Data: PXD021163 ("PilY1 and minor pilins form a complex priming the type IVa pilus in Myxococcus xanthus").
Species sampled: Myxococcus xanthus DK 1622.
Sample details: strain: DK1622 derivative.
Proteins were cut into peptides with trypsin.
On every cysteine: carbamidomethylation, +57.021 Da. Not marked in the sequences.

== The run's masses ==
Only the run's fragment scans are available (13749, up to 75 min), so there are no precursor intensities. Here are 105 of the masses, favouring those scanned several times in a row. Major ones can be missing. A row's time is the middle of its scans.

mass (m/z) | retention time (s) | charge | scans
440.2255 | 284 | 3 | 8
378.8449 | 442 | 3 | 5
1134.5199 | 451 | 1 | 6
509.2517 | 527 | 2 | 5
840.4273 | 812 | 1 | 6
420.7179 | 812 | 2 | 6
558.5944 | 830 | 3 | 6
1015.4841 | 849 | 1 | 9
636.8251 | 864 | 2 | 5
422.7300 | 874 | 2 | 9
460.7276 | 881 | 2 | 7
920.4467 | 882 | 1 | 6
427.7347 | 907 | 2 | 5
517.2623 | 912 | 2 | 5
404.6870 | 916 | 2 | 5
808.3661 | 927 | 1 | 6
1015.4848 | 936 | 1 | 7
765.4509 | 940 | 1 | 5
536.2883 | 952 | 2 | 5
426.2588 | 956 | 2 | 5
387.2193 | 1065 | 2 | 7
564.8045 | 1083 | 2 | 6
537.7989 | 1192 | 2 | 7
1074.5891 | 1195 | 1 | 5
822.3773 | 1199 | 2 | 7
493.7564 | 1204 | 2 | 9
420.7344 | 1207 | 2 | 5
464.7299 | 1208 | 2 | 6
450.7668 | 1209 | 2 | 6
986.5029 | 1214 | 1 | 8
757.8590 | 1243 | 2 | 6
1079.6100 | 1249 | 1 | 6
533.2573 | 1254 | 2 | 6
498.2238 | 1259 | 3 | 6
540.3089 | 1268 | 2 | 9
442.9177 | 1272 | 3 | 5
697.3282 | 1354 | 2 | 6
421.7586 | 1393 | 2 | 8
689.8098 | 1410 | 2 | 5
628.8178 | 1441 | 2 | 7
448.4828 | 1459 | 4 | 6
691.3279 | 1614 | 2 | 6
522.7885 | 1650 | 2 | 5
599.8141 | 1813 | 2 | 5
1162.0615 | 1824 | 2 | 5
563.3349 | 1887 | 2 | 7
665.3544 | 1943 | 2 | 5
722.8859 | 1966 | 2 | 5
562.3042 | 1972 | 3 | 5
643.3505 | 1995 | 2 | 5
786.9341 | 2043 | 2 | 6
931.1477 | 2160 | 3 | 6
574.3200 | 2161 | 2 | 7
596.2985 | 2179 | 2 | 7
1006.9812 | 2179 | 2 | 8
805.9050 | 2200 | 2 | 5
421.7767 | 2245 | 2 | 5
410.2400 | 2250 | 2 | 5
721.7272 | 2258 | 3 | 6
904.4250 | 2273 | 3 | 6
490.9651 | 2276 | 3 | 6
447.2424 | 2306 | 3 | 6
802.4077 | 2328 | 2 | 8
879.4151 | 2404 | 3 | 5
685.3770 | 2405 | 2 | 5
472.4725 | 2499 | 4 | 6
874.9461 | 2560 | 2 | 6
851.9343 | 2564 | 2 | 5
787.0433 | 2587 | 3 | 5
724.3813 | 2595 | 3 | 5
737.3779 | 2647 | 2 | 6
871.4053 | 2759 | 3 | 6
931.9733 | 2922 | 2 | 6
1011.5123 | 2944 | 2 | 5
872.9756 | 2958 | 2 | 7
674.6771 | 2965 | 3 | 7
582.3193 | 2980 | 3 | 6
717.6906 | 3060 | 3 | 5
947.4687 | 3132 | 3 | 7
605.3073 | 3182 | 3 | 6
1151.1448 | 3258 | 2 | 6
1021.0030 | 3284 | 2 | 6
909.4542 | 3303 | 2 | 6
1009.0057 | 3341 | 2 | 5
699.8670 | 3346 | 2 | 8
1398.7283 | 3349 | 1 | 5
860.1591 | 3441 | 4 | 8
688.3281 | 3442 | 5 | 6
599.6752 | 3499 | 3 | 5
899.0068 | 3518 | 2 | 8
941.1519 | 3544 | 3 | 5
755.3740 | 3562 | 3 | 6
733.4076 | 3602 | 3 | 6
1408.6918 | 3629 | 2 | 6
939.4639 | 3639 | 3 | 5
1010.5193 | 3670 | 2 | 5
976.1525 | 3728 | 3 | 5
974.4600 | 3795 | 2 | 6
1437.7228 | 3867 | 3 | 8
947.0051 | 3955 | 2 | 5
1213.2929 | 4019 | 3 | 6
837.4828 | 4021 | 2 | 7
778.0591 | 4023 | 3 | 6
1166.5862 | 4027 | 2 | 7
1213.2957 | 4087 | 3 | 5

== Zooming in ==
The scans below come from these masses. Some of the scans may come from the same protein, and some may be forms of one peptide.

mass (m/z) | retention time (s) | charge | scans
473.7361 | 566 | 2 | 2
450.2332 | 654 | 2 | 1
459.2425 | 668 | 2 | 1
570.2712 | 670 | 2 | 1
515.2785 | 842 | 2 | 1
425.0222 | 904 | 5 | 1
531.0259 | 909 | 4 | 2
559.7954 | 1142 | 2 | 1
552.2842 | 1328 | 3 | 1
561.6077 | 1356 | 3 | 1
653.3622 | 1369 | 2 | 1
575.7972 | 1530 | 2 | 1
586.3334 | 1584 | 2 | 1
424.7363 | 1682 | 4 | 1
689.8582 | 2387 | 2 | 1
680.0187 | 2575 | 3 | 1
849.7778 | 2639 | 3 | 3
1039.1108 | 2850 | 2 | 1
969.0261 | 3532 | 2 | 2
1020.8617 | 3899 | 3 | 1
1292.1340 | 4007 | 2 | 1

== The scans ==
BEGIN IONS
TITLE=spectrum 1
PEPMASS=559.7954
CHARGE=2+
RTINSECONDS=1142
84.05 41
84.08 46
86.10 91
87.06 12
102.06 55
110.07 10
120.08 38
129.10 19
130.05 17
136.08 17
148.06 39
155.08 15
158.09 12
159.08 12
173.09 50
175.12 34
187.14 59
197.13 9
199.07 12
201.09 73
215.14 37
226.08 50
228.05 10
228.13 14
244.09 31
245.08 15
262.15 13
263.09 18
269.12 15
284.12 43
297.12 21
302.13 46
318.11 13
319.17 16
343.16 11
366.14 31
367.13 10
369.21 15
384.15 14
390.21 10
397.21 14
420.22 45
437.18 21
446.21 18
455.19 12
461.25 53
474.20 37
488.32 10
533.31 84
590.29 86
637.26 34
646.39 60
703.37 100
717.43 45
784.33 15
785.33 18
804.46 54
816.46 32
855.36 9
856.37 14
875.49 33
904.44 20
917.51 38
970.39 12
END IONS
Annotation: 175.12 is y1 | 262.15 is y2 | 319.17 is y3 | 420.22 is y4 | 533.31 is y5 | 646.39 is y6 | 717.43 is y7 | 804.46 is y8 | 875.49 is y9 | 244.09 is b2 | 158.09 is y1-17 | 226.08 is b2-18 | 297.12 is b3-18 | 384.15 is b4-18 | 455.19 is b5-18 | 102.06 is a1 | 84.05 is imm E-18 | 86.10 is imm L/I | 87.06 is imm N
Candidate peptides:
  ENASAIITGSR, very high, 99%
From: Glycosyl transferase, group 1 (MXAN_7441, Q1CVM7)

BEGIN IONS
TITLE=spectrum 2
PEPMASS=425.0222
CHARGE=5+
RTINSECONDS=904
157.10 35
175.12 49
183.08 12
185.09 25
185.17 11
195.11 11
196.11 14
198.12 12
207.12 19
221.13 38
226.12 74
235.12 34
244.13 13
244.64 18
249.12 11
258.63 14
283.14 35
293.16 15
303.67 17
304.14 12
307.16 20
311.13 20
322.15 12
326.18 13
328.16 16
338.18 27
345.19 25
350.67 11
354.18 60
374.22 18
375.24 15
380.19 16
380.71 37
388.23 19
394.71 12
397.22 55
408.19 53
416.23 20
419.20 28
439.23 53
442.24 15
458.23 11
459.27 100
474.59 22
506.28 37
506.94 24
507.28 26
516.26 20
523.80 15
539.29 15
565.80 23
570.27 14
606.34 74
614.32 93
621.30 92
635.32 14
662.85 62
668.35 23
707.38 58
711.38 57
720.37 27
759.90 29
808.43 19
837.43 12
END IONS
Annotation: 175.12 is y1 | 338.18 is y2 | 439.23 is y3 | 570.27 is y4 | 837.43 is y7 | 565.80 is y9^2 | 614.32 is y10^2 | 662.85 is y11^2 | 442.24 is y11^3 | 711.38 is y12^2 | 474.59 is y12^3 | 759.90 is y13^2 | 506.94 is y13^3 | 808.43 is y14^2 | 539.29 is y14^3 | 185.09 is b2 | 350.67 is b7^2 | 157.10 is a2 | 244.13 is a3 | 304.14 is SPH-18 internal | 322.15 is SPH internal | 419.20 is PSPH internal | 516.26 is PSPHP internal | 507.28 is y13^3 13C
Candidate peptides:
  SPSPHPPPPPHRPVAMTYR, very high, 99%
From: Lipoprotein (MXAN_6421, Q1CYH8)

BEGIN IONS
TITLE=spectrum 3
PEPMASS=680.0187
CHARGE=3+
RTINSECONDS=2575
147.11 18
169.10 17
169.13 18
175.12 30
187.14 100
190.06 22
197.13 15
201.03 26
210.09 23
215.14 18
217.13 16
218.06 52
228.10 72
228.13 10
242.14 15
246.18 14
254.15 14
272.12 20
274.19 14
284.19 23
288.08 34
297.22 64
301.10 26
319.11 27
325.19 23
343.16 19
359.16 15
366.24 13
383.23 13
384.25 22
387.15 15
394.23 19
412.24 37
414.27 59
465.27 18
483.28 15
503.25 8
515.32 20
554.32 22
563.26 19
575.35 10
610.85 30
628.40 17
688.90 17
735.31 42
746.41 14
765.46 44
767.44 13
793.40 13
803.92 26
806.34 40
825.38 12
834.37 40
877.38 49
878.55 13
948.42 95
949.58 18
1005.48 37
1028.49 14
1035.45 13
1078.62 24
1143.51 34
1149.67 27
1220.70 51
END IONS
Annotation: 147.11 is y1 | 246.18 is y2 | 414.27 is y4 | 515.32 is y5 | 628.40 is y6 | 765.46 is y7 | 383.23 is y7^2 | 878.55 is y8 | 949.58 is y9 | 1078.62 is y10 | 1149.67 is y11 | 1220.70 is y12 | 610.85 is y12^2 | 688.90 is y14^2 | 746.41 is y15^2 | 803.92 is y16^2 | 218.06 is b2 | 319.11 is b3 | 301.10 is b3-18 | 190.06 is a2 | 228.13 is GVA internal | 272.12 is DGV internal | 288.08 is DDG internal | 343.16 is DGVA internal | 387.15 is DDGV internal
Candidate peptides:
  GCTLDDGVAAEAIHLTPAVK, high, 90%
From: Alpha-2-macroglobulin (MXAN_2417, Q1D9N6)

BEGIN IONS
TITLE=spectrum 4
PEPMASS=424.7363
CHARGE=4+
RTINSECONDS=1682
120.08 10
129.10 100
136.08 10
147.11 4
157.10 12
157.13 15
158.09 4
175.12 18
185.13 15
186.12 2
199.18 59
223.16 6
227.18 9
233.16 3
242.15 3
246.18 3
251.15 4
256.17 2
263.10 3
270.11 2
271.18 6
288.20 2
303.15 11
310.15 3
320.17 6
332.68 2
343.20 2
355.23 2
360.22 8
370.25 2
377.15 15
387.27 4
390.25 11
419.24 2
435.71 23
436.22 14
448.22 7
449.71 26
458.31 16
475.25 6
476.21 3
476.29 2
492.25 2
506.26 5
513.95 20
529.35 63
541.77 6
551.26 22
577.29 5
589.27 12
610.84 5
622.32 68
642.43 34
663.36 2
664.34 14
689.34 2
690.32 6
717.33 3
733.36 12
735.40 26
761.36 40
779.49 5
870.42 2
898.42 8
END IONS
Annotation: 175.12 is y1 | 288.20 is y2 | 387.27 is y3 | 458.31 is y4 | 529.35 is y5 | 642.43 is y6 | 779.49 is y7 | 390.25 is y7^2 | 476.29 is y9^2 | 610.84 is y12^2 | 513.95 is y14^3 | 157.10 is b2 | 158.09 is y1-17 | 271.18 is y2-17 | 370.25 is y3-17 | 129.10 is a2 | 242.15 is AAV internal | 256.17 is IAA internal | 270.11 is PGD internal | 310.15 is TAH internal | 355.23 is IAAV internal | 419.24 is VYR internal | 136.08 is imm Y
Candidate peptides:
  GVYRPGDTAHIAAVLR, very high, 99%
From: Alpha-2-macroglobulin (MXAN_2417, Q1D9N6)

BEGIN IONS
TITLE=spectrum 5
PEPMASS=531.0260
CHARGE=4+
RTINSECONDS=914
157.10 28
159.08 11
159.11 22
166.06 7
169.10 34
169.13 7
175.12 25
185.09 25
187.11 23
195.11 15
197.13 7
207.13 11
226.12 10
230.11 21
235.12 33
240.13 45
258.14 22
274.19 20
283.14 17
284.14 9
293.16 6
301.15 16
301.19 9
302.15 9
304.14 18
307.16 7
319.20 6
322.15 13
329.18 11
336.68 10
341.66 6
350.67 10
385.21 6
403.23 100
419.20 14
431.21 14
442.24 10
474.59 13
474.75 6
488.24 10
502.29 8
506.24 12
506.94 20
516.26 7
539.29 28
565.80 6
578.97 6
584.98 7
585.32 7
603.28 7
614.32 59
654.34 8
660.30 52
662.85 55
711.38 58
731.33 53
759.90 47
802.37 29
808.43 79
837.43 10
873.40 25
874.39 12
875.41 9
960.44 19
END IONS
Same neutral mass as scan 2, in a different charge state and at about the same time. The peaks in common include that scan's y11^2, y11^3, y12^2, y12^3, y13^2, y13^3, y14^2 and y14^3.
Annotation: 175.12 is y1 | 837.43 is y7 | 565.80 is y9^2 | 614.32 is y10^2 | 662.85 is y11^2 | 442.24 is y11^3 | 711.38 is y12^2 | 474.59 is y12^3 | 759.90 is y13^2 | 506.94 is y13^3 | 808.43 is y14^2 | 539.29 is y14^3 | 584.98 is y15^3 | 185.09 is b2 | 506.24 is b5 | 603.28 is b6 | 302.15 is b6^2 | 350.67 is b7^2 | 654.34 is y11-17^2 | 157.10 is a2 | 304.14 is SPH-18 internal | 322.15 is SPH internal | 419.20 is PSPH internal | 516.26 is PSPHP internal
Candidate peptides:
  SPSPHPPPPPHRPVAMTYR, very high, 99%
From: Lipoprotein (MXAN_6421, Q1CYH8)

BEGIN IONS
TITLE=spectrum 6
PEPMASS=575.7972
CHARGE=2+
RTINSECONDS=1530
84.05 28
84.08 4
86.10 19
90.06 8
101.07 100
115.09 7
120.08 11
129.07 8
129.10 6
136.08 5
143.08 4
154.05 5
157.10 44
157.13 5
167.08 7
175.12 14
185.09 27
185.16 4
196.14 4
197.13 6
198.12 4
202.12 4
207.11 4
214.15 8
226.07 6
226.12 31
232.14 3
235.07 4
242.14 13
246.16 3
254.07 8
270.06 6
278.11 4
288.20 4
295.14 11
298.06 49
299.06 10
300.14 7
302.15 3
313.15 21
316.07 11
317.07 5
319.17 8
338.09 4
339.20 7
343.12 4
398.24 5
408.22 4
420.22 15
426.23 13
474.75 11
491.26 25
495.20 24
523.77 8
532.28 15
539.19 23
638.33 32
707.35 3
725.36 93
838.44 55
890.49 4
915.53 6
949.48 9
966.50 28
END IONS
Annotation: 175.12 is y1 | 232.14 is y2 | 319.17 is y3 | 420.22 is y4 | 491.26 is y5 | 638.33 is y6 | 725.36 is y7 | 838.44 is y8 | 966.50 is y9 | 532.28 is y10^2 | 185.09 is b2 | 313.15 is b3 | 426.23 is b4 | 302.15 is y3-17 | 707.35 is y7-18 | 949.48 is y9-17 | 474.75 is y9-18^2 | 523.77 is y10-17^2 | 167.08 is b2-18 | 295.14 is b3-18 | 408.22 is b4-18 | 157.10 is a2 | 398.24 is a4 | 198.12 is PQ-28 internal | 226.12 is PQ internal | 339.20 is PQL internal | 84.05 is imm Q-17 | 86.10 is imm L/I | 101.07 is imm Q | 120.08 is imm F
Candidate peptides:
  SPQLSFATSGR, very high, 99%
From: Alpha-2-macroglobulin (MXAN_2417, Q1D9N6)

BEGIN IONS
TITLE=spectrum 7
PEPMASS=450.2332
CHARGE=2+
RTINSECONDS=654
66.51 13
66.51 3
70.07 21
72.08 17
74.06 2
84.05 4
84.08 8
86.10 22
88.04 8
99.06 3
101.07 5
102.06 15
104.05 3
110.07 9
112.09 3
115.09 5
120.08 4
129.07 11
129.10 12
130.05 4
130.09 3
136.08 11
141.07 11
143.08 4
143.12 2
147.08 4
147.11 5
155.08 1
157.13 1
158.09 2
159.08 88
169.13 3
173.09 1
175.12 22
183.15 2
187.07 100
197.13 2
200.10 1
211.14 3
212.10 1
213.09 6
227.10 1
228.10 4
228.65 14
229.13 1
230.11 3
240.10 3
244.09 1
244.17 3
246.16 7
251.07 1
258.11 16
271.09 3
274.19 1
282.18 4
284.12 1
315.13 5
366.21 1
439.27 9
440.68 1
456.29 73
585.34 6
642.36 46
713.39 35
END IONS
Annotation: 175.12 is y1 | 246.16 is y2 | 456.29 is y4 | 228.65 is y4^2 | 585.34 is y5 | 642.36 is y6 | 713.39 is y7 | 187.07 is b2 | 258.11 is b3 | 315.13 is b4 | 158.09 is y1-17 | 229.13 is y2-17 | 439.27 is y4-17 | 240.10 is b3-18 | 88.04 is a1 | 159.08 is a2 | 230.11 is a3 | 101.07 is AG-28 internal | 115.09 is AA-28 internal | 129.07 is AG internal | 143.08 is AA internal | 183.15 is PL-28 internal | 200.10 is AAG internal | 211.14 is PL internal | 227.10 is EP internal | 282.18 is PLA internal | 284.12 is GEP internal | 70.07 is imm P | 84.05 is imm E-18 | 86.10 is imm L/I | 102.06 is imm E | 112.09 is imm R-17
Candidate peptides:
  DAAGEPLAR, very high, 99%
From: Alpha-2-macroglobulin (MXAN_2417, Q1D9N6)

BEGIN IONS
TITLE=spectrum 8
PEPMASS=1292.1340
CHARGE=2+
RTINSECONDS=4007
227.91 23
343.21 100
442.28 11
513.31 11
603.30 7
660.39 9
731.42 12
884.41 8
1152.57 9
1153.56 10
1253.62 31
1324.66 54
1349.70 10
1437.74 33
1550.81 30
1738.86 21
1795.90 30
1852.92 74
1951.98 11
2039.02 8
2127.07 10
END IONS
Annotation: 343.21 is y3 | 442.28 is y4 | 513.31 is y5 | 660.39 is y6 | 731.42 is y7 | 1152.57 is y10 | 1253.62 is y11 | 1324.66 is y12 | 1437.74 is y13 | 1550.81 is y14 | 1795.90 is y17 | 1852.92 is y18 | 1951.98 is y19 | 2039.02 is y20 | 884.41 is b11-18
Candidate peptides:
  IDAGTSSVGGGMLLATYEEAFAVPAR, high, 90%
From: Alpha-2-macroglobulin (MXAN_2417, Q1D9N6)

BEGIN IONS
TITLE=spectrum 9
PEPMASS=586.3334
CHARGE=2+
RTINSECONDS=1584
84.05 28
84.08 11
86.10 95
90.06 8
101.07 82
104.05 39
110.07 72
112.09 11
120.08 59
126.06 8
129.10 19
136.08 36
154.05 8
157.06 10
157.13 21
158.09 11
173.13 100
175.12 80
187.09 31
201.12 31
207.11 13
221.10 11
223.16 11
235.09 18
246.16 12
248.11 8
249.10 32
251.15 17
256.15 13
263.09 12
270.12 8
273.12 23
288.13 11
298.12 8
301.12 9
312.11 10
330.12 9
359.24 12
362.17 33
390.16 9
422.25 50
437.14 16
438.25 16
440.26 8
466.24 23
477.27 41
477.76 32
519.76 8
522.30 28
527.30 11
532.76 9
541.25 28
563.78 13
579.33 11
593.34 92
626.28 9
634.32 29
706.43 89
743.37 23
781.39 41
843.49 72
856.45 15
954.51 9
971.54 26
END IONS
Annotation: 175.12 is y1 | 246.16 is y2 | 359.24 is y3 | 522.30 is y4 | 593.34 is y5 | 706.43 is y6 | 843.49 is y7 | 422.25 is y7^2 | 971.54 is y8 | 201.12 is b2 | 466.24 is b4 | 579.33 is b5 | 158.09 is y1-17 | 954.51 is y8-17 | 477.76 is y8-17^2 | 173.13 is a2 | 438.25 is a4 | 223.16 is HL-28 internal | 251.15 is HL internal | 84.05 is imm Q-17 | 86.10 is imm L/I | 101.07 is imm Q | 110.07 is imm H | 112.09 is imm R-17 | 136.08 is imm Y
Candidate peptides:
  SLQHLAYLAR, very high, 99%
From: Alpha-2-macroglobulin (MXAN_2417, Q1D9N6)

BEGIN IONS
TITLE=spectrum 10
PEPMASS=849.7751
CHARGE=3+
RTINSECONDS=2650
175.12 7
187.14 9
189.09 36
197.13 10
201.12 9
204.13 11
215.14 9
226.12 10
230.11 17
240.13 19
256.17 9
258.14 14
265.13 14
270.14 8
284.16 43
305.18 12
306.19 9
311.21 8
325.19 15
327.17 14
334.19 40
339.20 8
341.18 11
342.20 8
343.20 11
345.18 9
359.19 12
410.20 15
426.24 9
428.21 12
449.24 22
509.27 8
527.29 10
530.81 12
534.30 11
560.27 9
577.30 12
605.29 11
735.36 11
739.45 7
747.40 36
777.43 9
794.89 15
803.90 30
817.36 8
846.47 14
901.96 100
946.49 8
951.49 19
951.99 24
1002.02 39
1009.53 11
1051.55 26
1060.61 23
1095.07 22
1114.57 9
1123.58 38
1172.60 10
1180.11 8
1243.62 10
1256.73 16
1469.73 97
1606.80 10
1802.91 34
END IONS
Annotation: 204.13 is y2 | 305.18 is y3 | 449.24 is y5 | 577.30 is y6 | 747.40 is y8 | 846.47 is y9 | 1009.53 is y10 | 1172.60 is y11 | 1243.62 is y12 | 1469.73 is y14 | 735.36 is y14^2 | 1606.80 is y15 | 803.90 is y15^2 | 1802.91 is y17 | 901.96 is y17^2 | 951.49 is y18^2 | 1002.02 is y19^2 | 1051.55 is y20^2 | 1095.07 is y21^2 | 1123.58 is y22^2 | 1180.11 is y23^2 | 189.09 is b2 | 359.19 is b4 | 560.27 is y6-17 | 794.89 is y15-18^2 | 1114.57 is y22-18^2 | 284.16 is b3-18 | 341.18 is b4-18 | 428.21 is b5-18 | 527.29 is b6-18 | 187.14 is TL-28 internal | 197.13 is VP internal | 201.12 is VT internal | 215.14 is TL internal | 240.13 is LGS-18 internal | 258.14 is LGS internal | 334.19 is PVH internal | 345.18 is GSVT internal | 951.99 is y18^2 13C
Candidate peptides:
  STLGSVTVPVHPEAYYVGLQGSTGK, very high, 99%
From: Alpha-2-macroglobulin (MXAN_2417, Q1D9N6)

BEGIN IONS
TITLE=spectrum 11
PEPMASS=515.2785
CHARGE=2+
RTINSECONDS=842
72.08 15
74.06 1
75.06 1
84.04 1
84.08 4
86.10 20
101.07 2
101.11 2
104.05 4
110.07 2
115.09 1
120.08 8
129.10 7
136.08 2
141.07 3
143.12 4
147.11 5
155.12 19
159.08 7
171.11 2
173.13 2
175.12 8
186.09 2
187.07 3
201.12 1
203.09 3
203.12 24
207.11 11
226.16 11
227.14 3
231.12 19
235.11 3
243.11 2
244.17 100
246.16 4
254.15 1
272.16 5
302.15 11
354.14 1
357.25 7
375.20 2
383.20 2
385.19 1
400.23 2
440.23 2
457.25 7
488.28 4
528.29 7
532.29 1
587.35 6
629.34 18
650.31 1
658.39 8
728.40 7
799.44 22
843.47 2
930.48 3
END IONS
Annotation: 175.12 is y1 | 400.23 is y3 | 457.25 is y4 | 528.29 is y5 | 629.34 is y6 | 728.40 is y7 | 799.44 is y8 | 930.48 is y9 | 231.12 is b2 | 302.15 is b3 | 383.20 is y3-17 | 440.23 is y4-17 | 203.12 is a2 | 254.15 is AVT-18 internal | 272.16 is AVT internal | 72.08 is imm V | 74.06 is imm T | 84.04 is imm Q-17 | 101.07 is imm Q | 104.05 is imm M
Candidate peptides:
  VMAVTAGPQR, very high, 99%
From: Alpha-2-macroglobulin (MXAN_2417, Q1D9N6)

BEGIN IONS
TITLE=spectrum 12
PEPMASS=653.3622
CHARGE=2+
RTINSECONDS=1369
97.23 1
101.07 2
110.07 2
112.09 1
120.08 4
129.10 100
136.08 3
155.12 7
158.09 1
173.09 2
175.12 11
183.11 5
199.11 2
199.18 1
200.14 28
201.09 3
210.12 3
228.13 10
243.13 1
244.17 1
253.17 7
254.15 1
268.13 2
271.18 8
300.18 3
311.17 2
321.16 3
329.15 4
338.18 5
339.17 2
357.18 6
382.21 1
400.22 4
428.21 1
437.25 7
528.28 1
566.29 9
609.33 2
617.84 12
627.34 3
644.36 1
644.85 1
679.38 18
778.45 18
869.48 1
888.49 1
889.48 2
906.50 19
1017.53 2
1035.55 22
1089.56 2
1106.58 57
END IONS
Annotation: 175.12 is y1 | 338.18 is y2 | 437.25 is y3 | 566.29 is y4 | 679.38 is y5 | 778.45 is y6 | 906.50 is y7 | 1035.55 is y8 | 1106.58 is y9 | 617.84 is y10^2 | 200.14 is b2 | 271.18 is b3 | 400.22 is b4 | 528.28 is b5 | 627.34 is b6 | 869.48 is b8 | 158.09 is y1-17 | 321.16 is y2-17 | 888.49 is y7-18 | 889.48 is y7-17 | 1089.56 is y9-17 | 183.11 is b2-17 | 253.17 is b3-18 | 254.15 is b3-17 | 382.21 is b4-18 | 609.33 is b6-18 | 644.36 is p-18^2 | 644.85 is p-17^2 | 173.09 is AE-28 internal | 201.09 is AE internal | 228.13 is QV internal | 243.13 is LE internal | 329.15 is AEQ internal | 339.17 is EQV-18 internal | 357.18 is EQV internal | 428.21 is AEQV internal | 101.07 is imm Q | 112.09 is imm R-17 | 136.08 is imm Y
Candidate peptides:
  AKAEQVLEVYR, very high, 99%
From: Glycosyl transferase, group 1 (MXAN_7441, Q1CVM7)

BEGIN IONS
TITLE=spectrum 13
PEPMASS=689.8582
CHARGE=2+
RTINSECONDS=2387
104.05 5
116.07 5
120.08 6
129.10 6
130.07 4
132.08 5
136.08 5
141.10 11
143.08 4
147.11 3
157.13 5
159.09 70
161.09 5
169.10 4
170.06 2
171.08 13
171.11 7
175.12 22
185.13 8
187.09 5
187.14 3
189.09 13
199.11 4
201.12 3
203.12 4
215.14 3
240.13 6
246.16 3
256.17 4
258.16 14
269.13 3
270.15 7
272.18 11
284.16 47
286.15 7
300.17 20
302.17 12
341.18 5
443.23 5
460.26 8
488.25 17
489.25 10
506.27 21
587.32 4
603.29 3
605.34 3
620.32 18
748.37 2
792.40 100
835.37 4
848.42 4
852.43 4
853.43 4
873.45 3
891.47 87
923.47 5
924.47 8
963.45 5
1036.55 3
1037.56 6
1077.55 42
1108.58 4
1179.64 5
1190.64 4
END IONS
Annotation: 175.12 is y1 | 246.16 is y2 | 506.27 is y4 | 620.32 is y5 | 792.40 is y7 | 891.47 is y8 | 1077.55 is y9 | 1190.64 is y10 | 189.09 is b2 | 302.17 is b3 | 488.25 is b4 | 587.32 is b5 | 873.45 is b8 | 489.25 is y4-17 | 603.29 is y5-17 | 171.08 is b2-18 | 284.16 is b3-18 | 161.09 is a2 | 460.26 is a4 | 187.14 is TL-28 internal | 201.12 is VT internal | 215.14 is TL internal | 258.16 is WV-28 internal | 272.18 is LW-28 internal | 286.15 is WV internal | 300.17 is LW internal | 136.08 is imm Y | 159.09 is imm W
Candidate peptides:
  STLWVTANPYAR, very high, 99%
From: Alpha-2-macroglobulin (MXAN_2417, Q1D9N6)

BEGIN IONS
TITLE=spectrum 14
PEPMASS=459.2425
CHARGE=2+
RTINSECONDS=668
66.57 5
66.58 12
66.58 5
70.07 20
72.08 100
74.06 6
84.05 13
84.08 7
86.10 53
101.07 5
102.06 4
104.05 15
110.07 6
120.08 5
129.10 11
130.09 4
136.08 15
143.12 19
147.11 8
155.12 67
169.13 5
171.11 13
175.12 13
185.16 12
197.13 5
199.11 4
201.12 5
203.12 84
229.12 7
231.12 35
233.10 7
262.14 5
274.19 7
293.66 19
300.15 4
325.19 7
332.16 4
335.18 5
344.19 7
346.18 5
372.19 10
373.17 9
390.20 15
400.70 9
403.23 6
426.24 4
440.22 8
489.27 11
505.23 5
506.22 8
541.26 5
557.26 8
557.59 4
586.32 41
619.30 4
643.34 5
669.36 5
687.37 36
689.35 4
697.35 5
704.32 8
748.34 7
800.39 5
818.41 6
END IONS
Annotation: 147.11 is y1 | 262.14 is y2 | 390.20 is y3 | 489.27 is y4 | 586.32 is y5 | 293.66 is y5^2 | 687.37 is y6 | 344.19 is y6^2 | 818.41 is y7 | 231.12 is b2 | 332.16 is b3 | 129.10 is y1-18 | 130.09 is y1-17 | 372.19 is y3-18 | 373.17 is y3-17 | 669.36 is y6-18 | 335.18 is y6-18^2 | 800.39 is y7-18 | 400.70 is y7-18^2 | 203.12 is a2 | 169.13 is PV-28 internal | 171.11 is TP-28 internal | 197.13 is PV internal | 199.11 is TP internal | 233.10 is MT internal | 325.19 is PVQ internal | 426.24 is TPVQ internal | 440.22 is PVQD internal | 70.07 is imm P | 72.08 is imm V | 74.06 is imm T | 84.05 is imm Q-17 | 84.08 is imm K-17 | 101.07 is imm Q | 104.05 is imm M
Candidate peptides:
  VMTPVQDK, very high, 99%
From: Alpha-2-macroglobulin (MXAN_2417, Q1D9N6)

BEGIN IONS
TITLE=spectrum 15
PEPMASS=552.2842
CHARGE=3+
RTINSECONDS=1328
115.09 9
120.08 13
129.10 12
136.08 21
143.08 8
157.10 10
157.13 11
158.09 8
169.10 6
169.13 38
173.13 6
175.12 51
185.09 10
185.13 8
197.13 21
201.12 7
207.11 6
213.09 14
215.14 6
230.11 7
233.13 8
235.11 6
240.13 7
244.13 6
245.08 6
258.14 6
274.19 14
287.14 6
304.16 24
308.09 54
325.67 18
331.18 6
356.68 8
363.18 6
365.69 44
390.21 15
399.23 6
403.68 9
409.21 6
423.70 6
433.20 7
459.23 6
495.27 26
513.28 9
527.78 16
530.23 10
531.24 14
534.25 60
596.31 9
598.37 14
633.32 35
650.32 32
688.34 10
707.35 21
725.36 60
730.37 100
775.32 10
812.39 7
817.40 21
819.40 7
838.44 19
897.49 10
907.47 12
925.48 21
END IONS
Annotation: 175.12 is y1 | 304.16 is y2 | 433.20 is y3 | 534.25 is y4 | 633.32 is y5 | 730.37 is y6 | 365.69 is y6^2 | 817.40 is y7 | 409.21 is y7^2 | 399.23 is b3 | 513.28 is b4 | 725.36 is b6 | 363.18 is b6^2 | 838.44 is b7 | 925.48 is b8 | 158.09 is y1-17 | 287.14 is y2-17 | 356.68 is y6-18^2 | 495.27 is b4-18 | 707.35 is b6-18 | 907.47 is b8-18 | 215.14 is a2 | 157.10 is SP-28 internal | 169.13 is PV-28 internal | 173.13 is LS-28 internal | 185.09 is SP internal | 197.13 is PV internal | 201.12 is LS internal | 213.09 is PD internal
Candidate peptides:
  ELRNPDLSPVTEER, very high, 99%
From: Alpha-2-macroglobulin (MXAN_2417, Q1D9N6)

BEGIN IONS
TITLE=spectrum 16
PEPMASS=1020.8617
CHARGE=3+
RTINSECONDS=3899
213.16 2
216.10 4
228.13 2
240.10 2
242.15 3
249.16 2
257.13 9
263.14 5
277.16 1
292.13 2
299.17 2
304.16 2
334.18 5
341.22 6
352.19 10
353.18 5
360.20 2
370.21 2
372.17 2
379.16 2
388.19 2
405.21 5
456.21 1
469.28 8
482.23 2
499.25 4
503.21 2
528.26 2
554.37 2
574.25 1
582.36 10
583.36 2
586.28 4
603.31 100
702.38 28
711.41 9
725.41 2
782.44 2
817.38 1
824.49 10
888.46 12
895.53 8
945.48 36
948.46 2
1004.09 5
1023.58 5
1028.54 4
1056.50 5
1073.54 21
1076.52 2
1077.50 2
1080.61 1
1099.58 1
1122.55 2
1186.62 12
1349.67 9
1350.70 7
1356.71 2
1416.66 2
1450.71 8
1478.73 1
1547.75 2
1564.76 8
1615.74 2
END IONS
Annotation: 304.16 is y2 | 405.21 is y3 | 603.31 is y5 | 702.38 is y6 | 888.46 is y7 | 945.48 is y8 | 1073.54 is y9 | 1186.62 is y10 | 1349.67 is y11 | 213.16 is b2 | 341.22 is b3 | 469.28 is b4 | 582.36 is b5 | 711.41 is b6 | 824.49 is b7 | 895.53 is b8 | 1023.58 is b9 | 1080.61 is b10 | 388.19 is y3-17 | 586.28 is y5-17 | 1056.50 is y9-17 | 528.26 is y9-18^2 | 1547.75 is y13-17 | 554.37 is a5 | 216.10 is SQ internal | 228.13 is VQ internal | 242.15 is QI internal | 249.16 is YL-28 internal | 257.13 is QQ internal | 277.16 is YL internal | 299.17 is LQG internal | 370.21 is QQI internal | 372.17 is QGW internal | 379.16 is SQY internal | 499.25 is QQIE internal
Candidate peptides:
  LVQQIELAQGTTDVSQYLQGWVPTTER, very high, 99%
From: Alpha-2-macroglobulin (MXAN_2417, Q1D9N6)

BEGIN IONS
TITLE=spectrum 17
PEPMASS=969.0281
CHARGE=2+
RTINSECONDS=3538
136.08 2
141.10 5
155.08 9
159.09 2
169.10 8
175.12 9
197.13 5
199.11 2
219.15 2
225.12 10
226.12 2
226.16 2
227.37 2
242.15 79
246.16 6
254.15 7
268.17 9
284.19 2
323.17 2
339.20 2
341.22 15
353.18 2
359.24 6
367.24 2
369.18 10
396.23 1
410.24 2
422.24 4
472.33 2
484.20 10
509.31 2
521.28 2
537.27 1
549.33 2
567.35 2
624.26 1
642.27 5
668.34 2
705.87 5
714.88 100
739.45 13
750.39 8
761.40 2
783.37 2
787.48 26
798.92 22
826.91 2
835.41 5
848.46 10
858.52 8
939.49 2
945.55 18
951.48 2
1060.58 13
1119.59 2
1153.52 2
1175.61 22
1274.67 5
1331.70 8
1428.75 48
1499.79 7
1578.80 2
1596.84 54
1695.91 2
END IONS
Annotation: 175.12 is y1 | 246.16 is y2 | 359.24 is y3 | 472.33 is y4 | 787.48 is y7 | 858.52 is y8 | 945.55 is y9 | 1060.58 is y10 | 1175.61 is y11 | 1274.67 is y12 | 1331.70 is y13 | 1428.75 is y14 | 714.88 is y14^2 | 1499.79 is y15 | 750.39 is y15^2 | 1596.84 is y16 | 798.92 is y16^2 | 1695.91 is y17 | 848.46 is y17^2 | 242.15 is b2 | 341.22 is b3 | 509.31 is b5 | 1578.80 is b16 | 705.87 is y14-18^2 | 225.12 is b2-17 | 141.10 is PA-28 internal | 155.08 is PG internal | 169.10 is PA internal | 197.13 is VP internal | 226.12 is APG internal | 254.15 is PGV internal | 268.17 is VPA internal | 323.17 is PAPG internal | 369.18 is PGVD internal | 396.23 is QVPA internal | 422.24 is PAPGV internal | 484.20 is PGVDD internal | 537.27 is PAPGVD internal
Candidate peptides:
  LQVPAPGVDDSAPFALIAR, very high, 99%
From: Alpha-2-macroglobulin (MXAN_2417, Q1D9N6)

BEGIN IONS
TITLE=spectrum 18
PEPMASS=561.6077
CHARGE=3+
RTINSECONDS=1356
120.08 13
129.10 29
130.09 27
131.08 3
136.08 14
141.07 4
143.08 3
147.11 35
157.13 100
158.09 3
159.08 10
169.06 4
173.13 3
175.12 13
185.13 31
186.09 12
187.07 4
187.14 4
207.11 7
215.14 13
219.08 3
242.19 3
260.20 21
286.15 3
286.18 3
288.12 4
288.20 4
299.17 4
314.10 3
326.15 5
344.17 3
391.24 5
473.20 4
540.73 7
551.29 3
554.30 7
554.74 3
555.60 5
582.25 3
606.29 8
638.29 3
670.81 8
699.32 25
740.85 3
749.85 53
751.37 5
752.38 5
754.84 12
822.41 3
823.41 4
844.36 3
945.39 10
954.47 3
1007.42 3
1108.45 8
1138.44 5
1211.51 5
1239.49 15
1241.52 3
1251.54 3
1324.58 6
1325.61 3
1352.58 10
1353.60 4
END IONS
Annotation: 147.11 is y1 | 260.20 is y2 | 391.24 is y3 | 554.30 is y4 | 954.47 is y7 | 606.29 is y9^2 | 670.81 is y10^2 | 699.32 is y11^2 | 749.85 is y12^2 | 185.13 is b2 | 286.18 is b3 | 129.10 is y1-18 | 130.09 is y1-17 | 242.19 is y2-18 | 740.85 is y12-18^2 | 157.13 is a2 | 555.60 is p-18^3 | 131.08 is TG-28 internal | 141.07 is TG-18 internal | 159.08 is TG internal | 169.06 is GE-18 internal | 187.07 is GE internal | 187.14 is LT-28 internal | 215.14 is LT internal | 286.15 is ER internal | 288.12 is TGE internal | 136.08 is imm Y
Candidate peptides:
  ALTGEEQERDYMLK, very high, 99%
From: Alpha-2-macroglobulin (MXAN_2417, Q1D9N6)

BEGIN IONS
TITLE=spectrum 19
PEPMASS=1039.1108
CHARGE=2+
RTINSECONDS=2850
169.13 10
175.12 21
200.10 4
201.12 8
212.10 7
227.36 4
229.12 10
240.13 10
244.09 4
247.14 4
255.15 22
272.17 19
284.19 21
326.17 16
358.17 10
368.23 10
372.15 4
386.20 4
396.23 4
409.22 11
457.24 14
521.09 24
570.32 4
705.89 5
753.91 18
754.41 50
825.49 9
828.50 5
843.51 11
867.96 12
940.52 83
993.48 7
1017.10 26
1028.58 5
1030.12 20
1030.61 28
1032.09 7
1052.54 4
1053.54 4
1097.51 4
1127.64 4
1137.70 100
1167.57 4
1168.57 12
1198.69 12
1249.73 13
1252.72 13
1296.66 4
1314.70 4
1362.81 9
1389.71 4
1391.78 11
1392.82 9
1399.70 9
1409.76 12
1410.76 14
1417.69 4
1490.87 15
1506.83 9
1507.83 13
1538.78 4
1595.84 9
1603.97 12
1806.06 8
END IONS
Annotation: 175.12 is y1 | 272.17 is y2 | 828.50 is y7 | 1137.70 is y10 | 1252.72 is y11 | 358.17 is b4 | 457.24 is b5 | 570.32 is b6 | 825.49 is b8 | 940.52 is b9 | 1249.73 is b12 | 1362.81 is b13 | 1490.87 is b14 | 1806.06 is b17 | 255.15 is y2-17 | 368.23 is y3-17 | 1603.97 is y14-17 | 212.10 is b3-18 | 200.10 is AQ internal | 326.17 is DPL internal | 386.20 is SAQV internal
Candidate peptides:
  ASAQVLVRDPLVLQTTLPR, very high, 99%
From: Alpha-2-macroglobulin (MXAN_2417, Q1D9N6)

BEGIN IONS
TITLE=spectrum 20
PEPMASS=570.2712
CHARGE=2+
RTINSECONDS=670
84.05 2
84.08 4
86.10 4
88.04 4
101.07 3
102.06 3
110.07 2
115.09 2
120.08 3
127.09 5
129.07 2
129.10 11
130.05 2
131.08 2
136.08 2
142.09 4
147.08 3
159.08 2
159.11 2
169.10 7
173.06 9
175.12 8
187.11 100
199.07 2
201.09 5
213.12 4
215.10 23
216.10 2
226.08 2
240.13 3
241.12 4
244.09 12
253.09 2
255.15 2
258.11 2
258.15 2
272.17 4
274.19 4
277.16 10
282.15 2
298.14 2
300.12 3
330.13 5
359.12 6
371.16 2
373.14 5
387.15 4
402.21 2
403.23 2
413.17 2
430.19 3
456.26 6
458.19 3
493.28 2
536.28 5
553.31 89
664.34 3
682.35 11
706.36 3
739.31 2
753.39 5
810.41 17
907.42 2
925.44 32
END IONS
Annotation: 175.12 is y1 | 272.17 is y2 | 456.26 is y4 | 553.31 is y5 | 277.16 is y5^2 | 682.35 is y6 | 753.39 is y7 | 810.41 is y8 | 925.44 is y9 | 215.10 is b2 | 330.13 is b3 | 387.15 is b4 | 458.19 is b5 | 255.15 is y2-17 | 536.28 is y5-17 | 664.34 is y6-18 | 88.04 is a1 | 187.11 is a2 | 430.19 is a5 | 101.07 is GA-28 internal | 129.07 is GA internal | 173.06 is DG internal | 201.09 is AE internal | 244.09 is DGA internal | 258.11 is GAE internal | 282.15 is PPS internal | 298.14 is AEP internal | 373.14 is DGAE internal | 84.05 is imm E-18 | 102.06 is imm E
Candidate peptides:
  DVDGAEPPSPR, very high, 99%
From: Alpha-2-macroglobulin (MXAN_2417, Q1D9N6)

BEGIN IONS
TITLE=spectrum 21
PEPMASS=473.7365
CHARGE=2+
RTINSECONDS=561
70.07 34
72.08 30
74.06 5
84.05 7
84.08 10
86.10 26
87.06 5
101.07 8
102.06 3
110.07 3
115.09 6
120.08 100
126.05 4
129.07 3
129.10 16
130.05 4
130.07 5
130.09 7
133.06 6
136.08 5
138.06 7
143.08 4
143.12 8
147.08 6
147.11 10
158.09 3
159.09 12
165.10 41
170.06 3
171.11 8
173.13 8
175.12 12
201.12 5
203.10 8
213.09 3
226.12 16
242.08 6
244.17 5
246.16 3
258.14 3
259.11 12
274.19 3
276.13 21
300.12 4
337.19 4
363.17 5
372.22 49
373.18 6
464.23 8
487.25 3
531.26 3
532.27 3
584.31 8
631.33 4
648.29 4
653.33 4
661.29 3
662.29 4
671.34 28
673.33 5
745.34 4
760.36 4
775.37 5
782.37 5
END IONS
Annotation: 147.11 is y1 | 372.22 is y3 | 487.25 is y4 | 584.31 is y5 | 671.34 is y6 | 276.13 is b2 | 363.17 is b3 | 129.10 is y1-18 | 130.09 is y1-17 | 258.14 is y2-17 | 653.33 is y6-18 | 782.37 is y7-17 | 259.11 is b2-17 | 213.09 is PD internal | 226.12 is PQ internal | 300.12 is SPD internal | 70.07 is imm P | 84.05 is imm Q-17 | 84.08 is imm K-17 | 101.07 is imm Q | 120.08 is imm F
Candidate peptides:
  FQSPDPQK, very high, 99%
From: Alpha-2-macroglobulin (MXAN_2417, Q1D9N6)

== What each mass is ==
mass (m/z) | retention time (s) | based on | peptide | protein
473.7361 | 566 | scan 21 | FQSPDPQK | Alpha-2-macroglobulin (Q1D9N6)
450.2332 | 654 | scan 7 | DAAGEPLAR | Alpha-2-macroglobulin (Q1D9N6)
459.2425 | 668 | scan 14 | VMTPVQDK | Alpha-2-macroglobulin (Q1D9N6)
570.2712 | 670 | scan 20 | DVDGAEPPSPR | Alpha-2-macroglobulin (Q1D9N6)
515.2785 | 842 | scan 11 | VMAVTAGPQR | Alpha-2-macroglobulin (Q1D9N6)
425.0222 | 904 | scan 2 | SPSPHPPPPPHRPVAMTYR | Lipoprotein (Q1CYH8)
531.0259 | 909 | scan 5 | SPSPHPPPPPHRPVAMTYR | Lipoprotein (Q1CYH8)
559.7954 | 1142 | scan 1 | ENASAIITGSR | Glycosyl transferase, group 1 (Q1CVM7)
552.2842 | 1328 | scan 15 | ELRNPDLSPVTEER | Alpha-2-macroglobulin (Q1D9N6)
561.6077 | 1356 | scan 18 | ALTGEEQERDYMLK | Alpha-2-macroglobulin (Q1D9N6)
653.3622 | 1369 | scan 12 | AKAEQVLEVYR | Glycosyl transferase, group 1 (Q1CVM7)
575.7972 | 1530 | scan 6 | SPQLSFATSGR | Alpha-2-macroglobulin (Q1D9N6)
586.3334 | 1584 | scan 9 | SLQHLAYLAR | Alpha-2-macroglobulin (Q1D9N6)
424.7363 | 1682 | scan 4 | GVYRPGDTAHIAAVLR | Alpha-2-macroglobulin (Q1D9N6)
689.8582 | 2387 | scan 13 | STLWVTANPYAR | Alpha-2-macroglobulin (Q1D9N6)
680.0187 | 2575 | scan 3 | GCTLDDGVAAEAIHLTPAVK | Alpha-2-macroglobulin (Q1D9N6)
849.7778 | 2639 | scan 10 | STLGSVTVPVHPEAYYVGLQGSTGK | Alpha-2-macroglobulin (Q1D9N6)
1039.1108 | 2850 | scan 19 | ASAQVLVRDPLVLQTTLPR | Alpha-2-macroglobulin (Q1D9N6)
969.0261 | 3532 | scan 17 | LQVPAPGVDDSAPFALIAR | Alpha-2-macroglobulin (Q1D9N6)
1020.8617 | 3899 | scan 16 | LVQQIELAQGTTDVSQYLQGWVPTTER | Alpha-2-macroglobulin (Q1D9N6)
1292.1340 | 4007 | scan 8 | IDAGTSSVGGGMLLATYEEAFAVPAR | Alpha-2-macroglobulin (Q1D9N6)

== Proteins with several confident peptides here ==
- Scans 1 and 12: 2 peptides of Glycosyl transferase, group 1 (MXAN_7441, Q1CVM7). These scans cover residues 241-251 and 457-467 of its 484 residues.
- Scans 3, 4, 6, 7, 8, 9, 10, 11, 13, 14, 15, 16, 17, 18, 19, 20 and 21: 17 peptides of Alpha-2-macroglobulin (MXAN_2417, Q1D9N6). These scans cover residues 306-316, 332-351, 376-412, 577-595, 637-652, 849-873, 1149-1156, 1235-1244, 1248-1266, 1377-1425, 1580-1593, 1607-1620, 1647-1655 and 1703-1710 of its 1913 residues.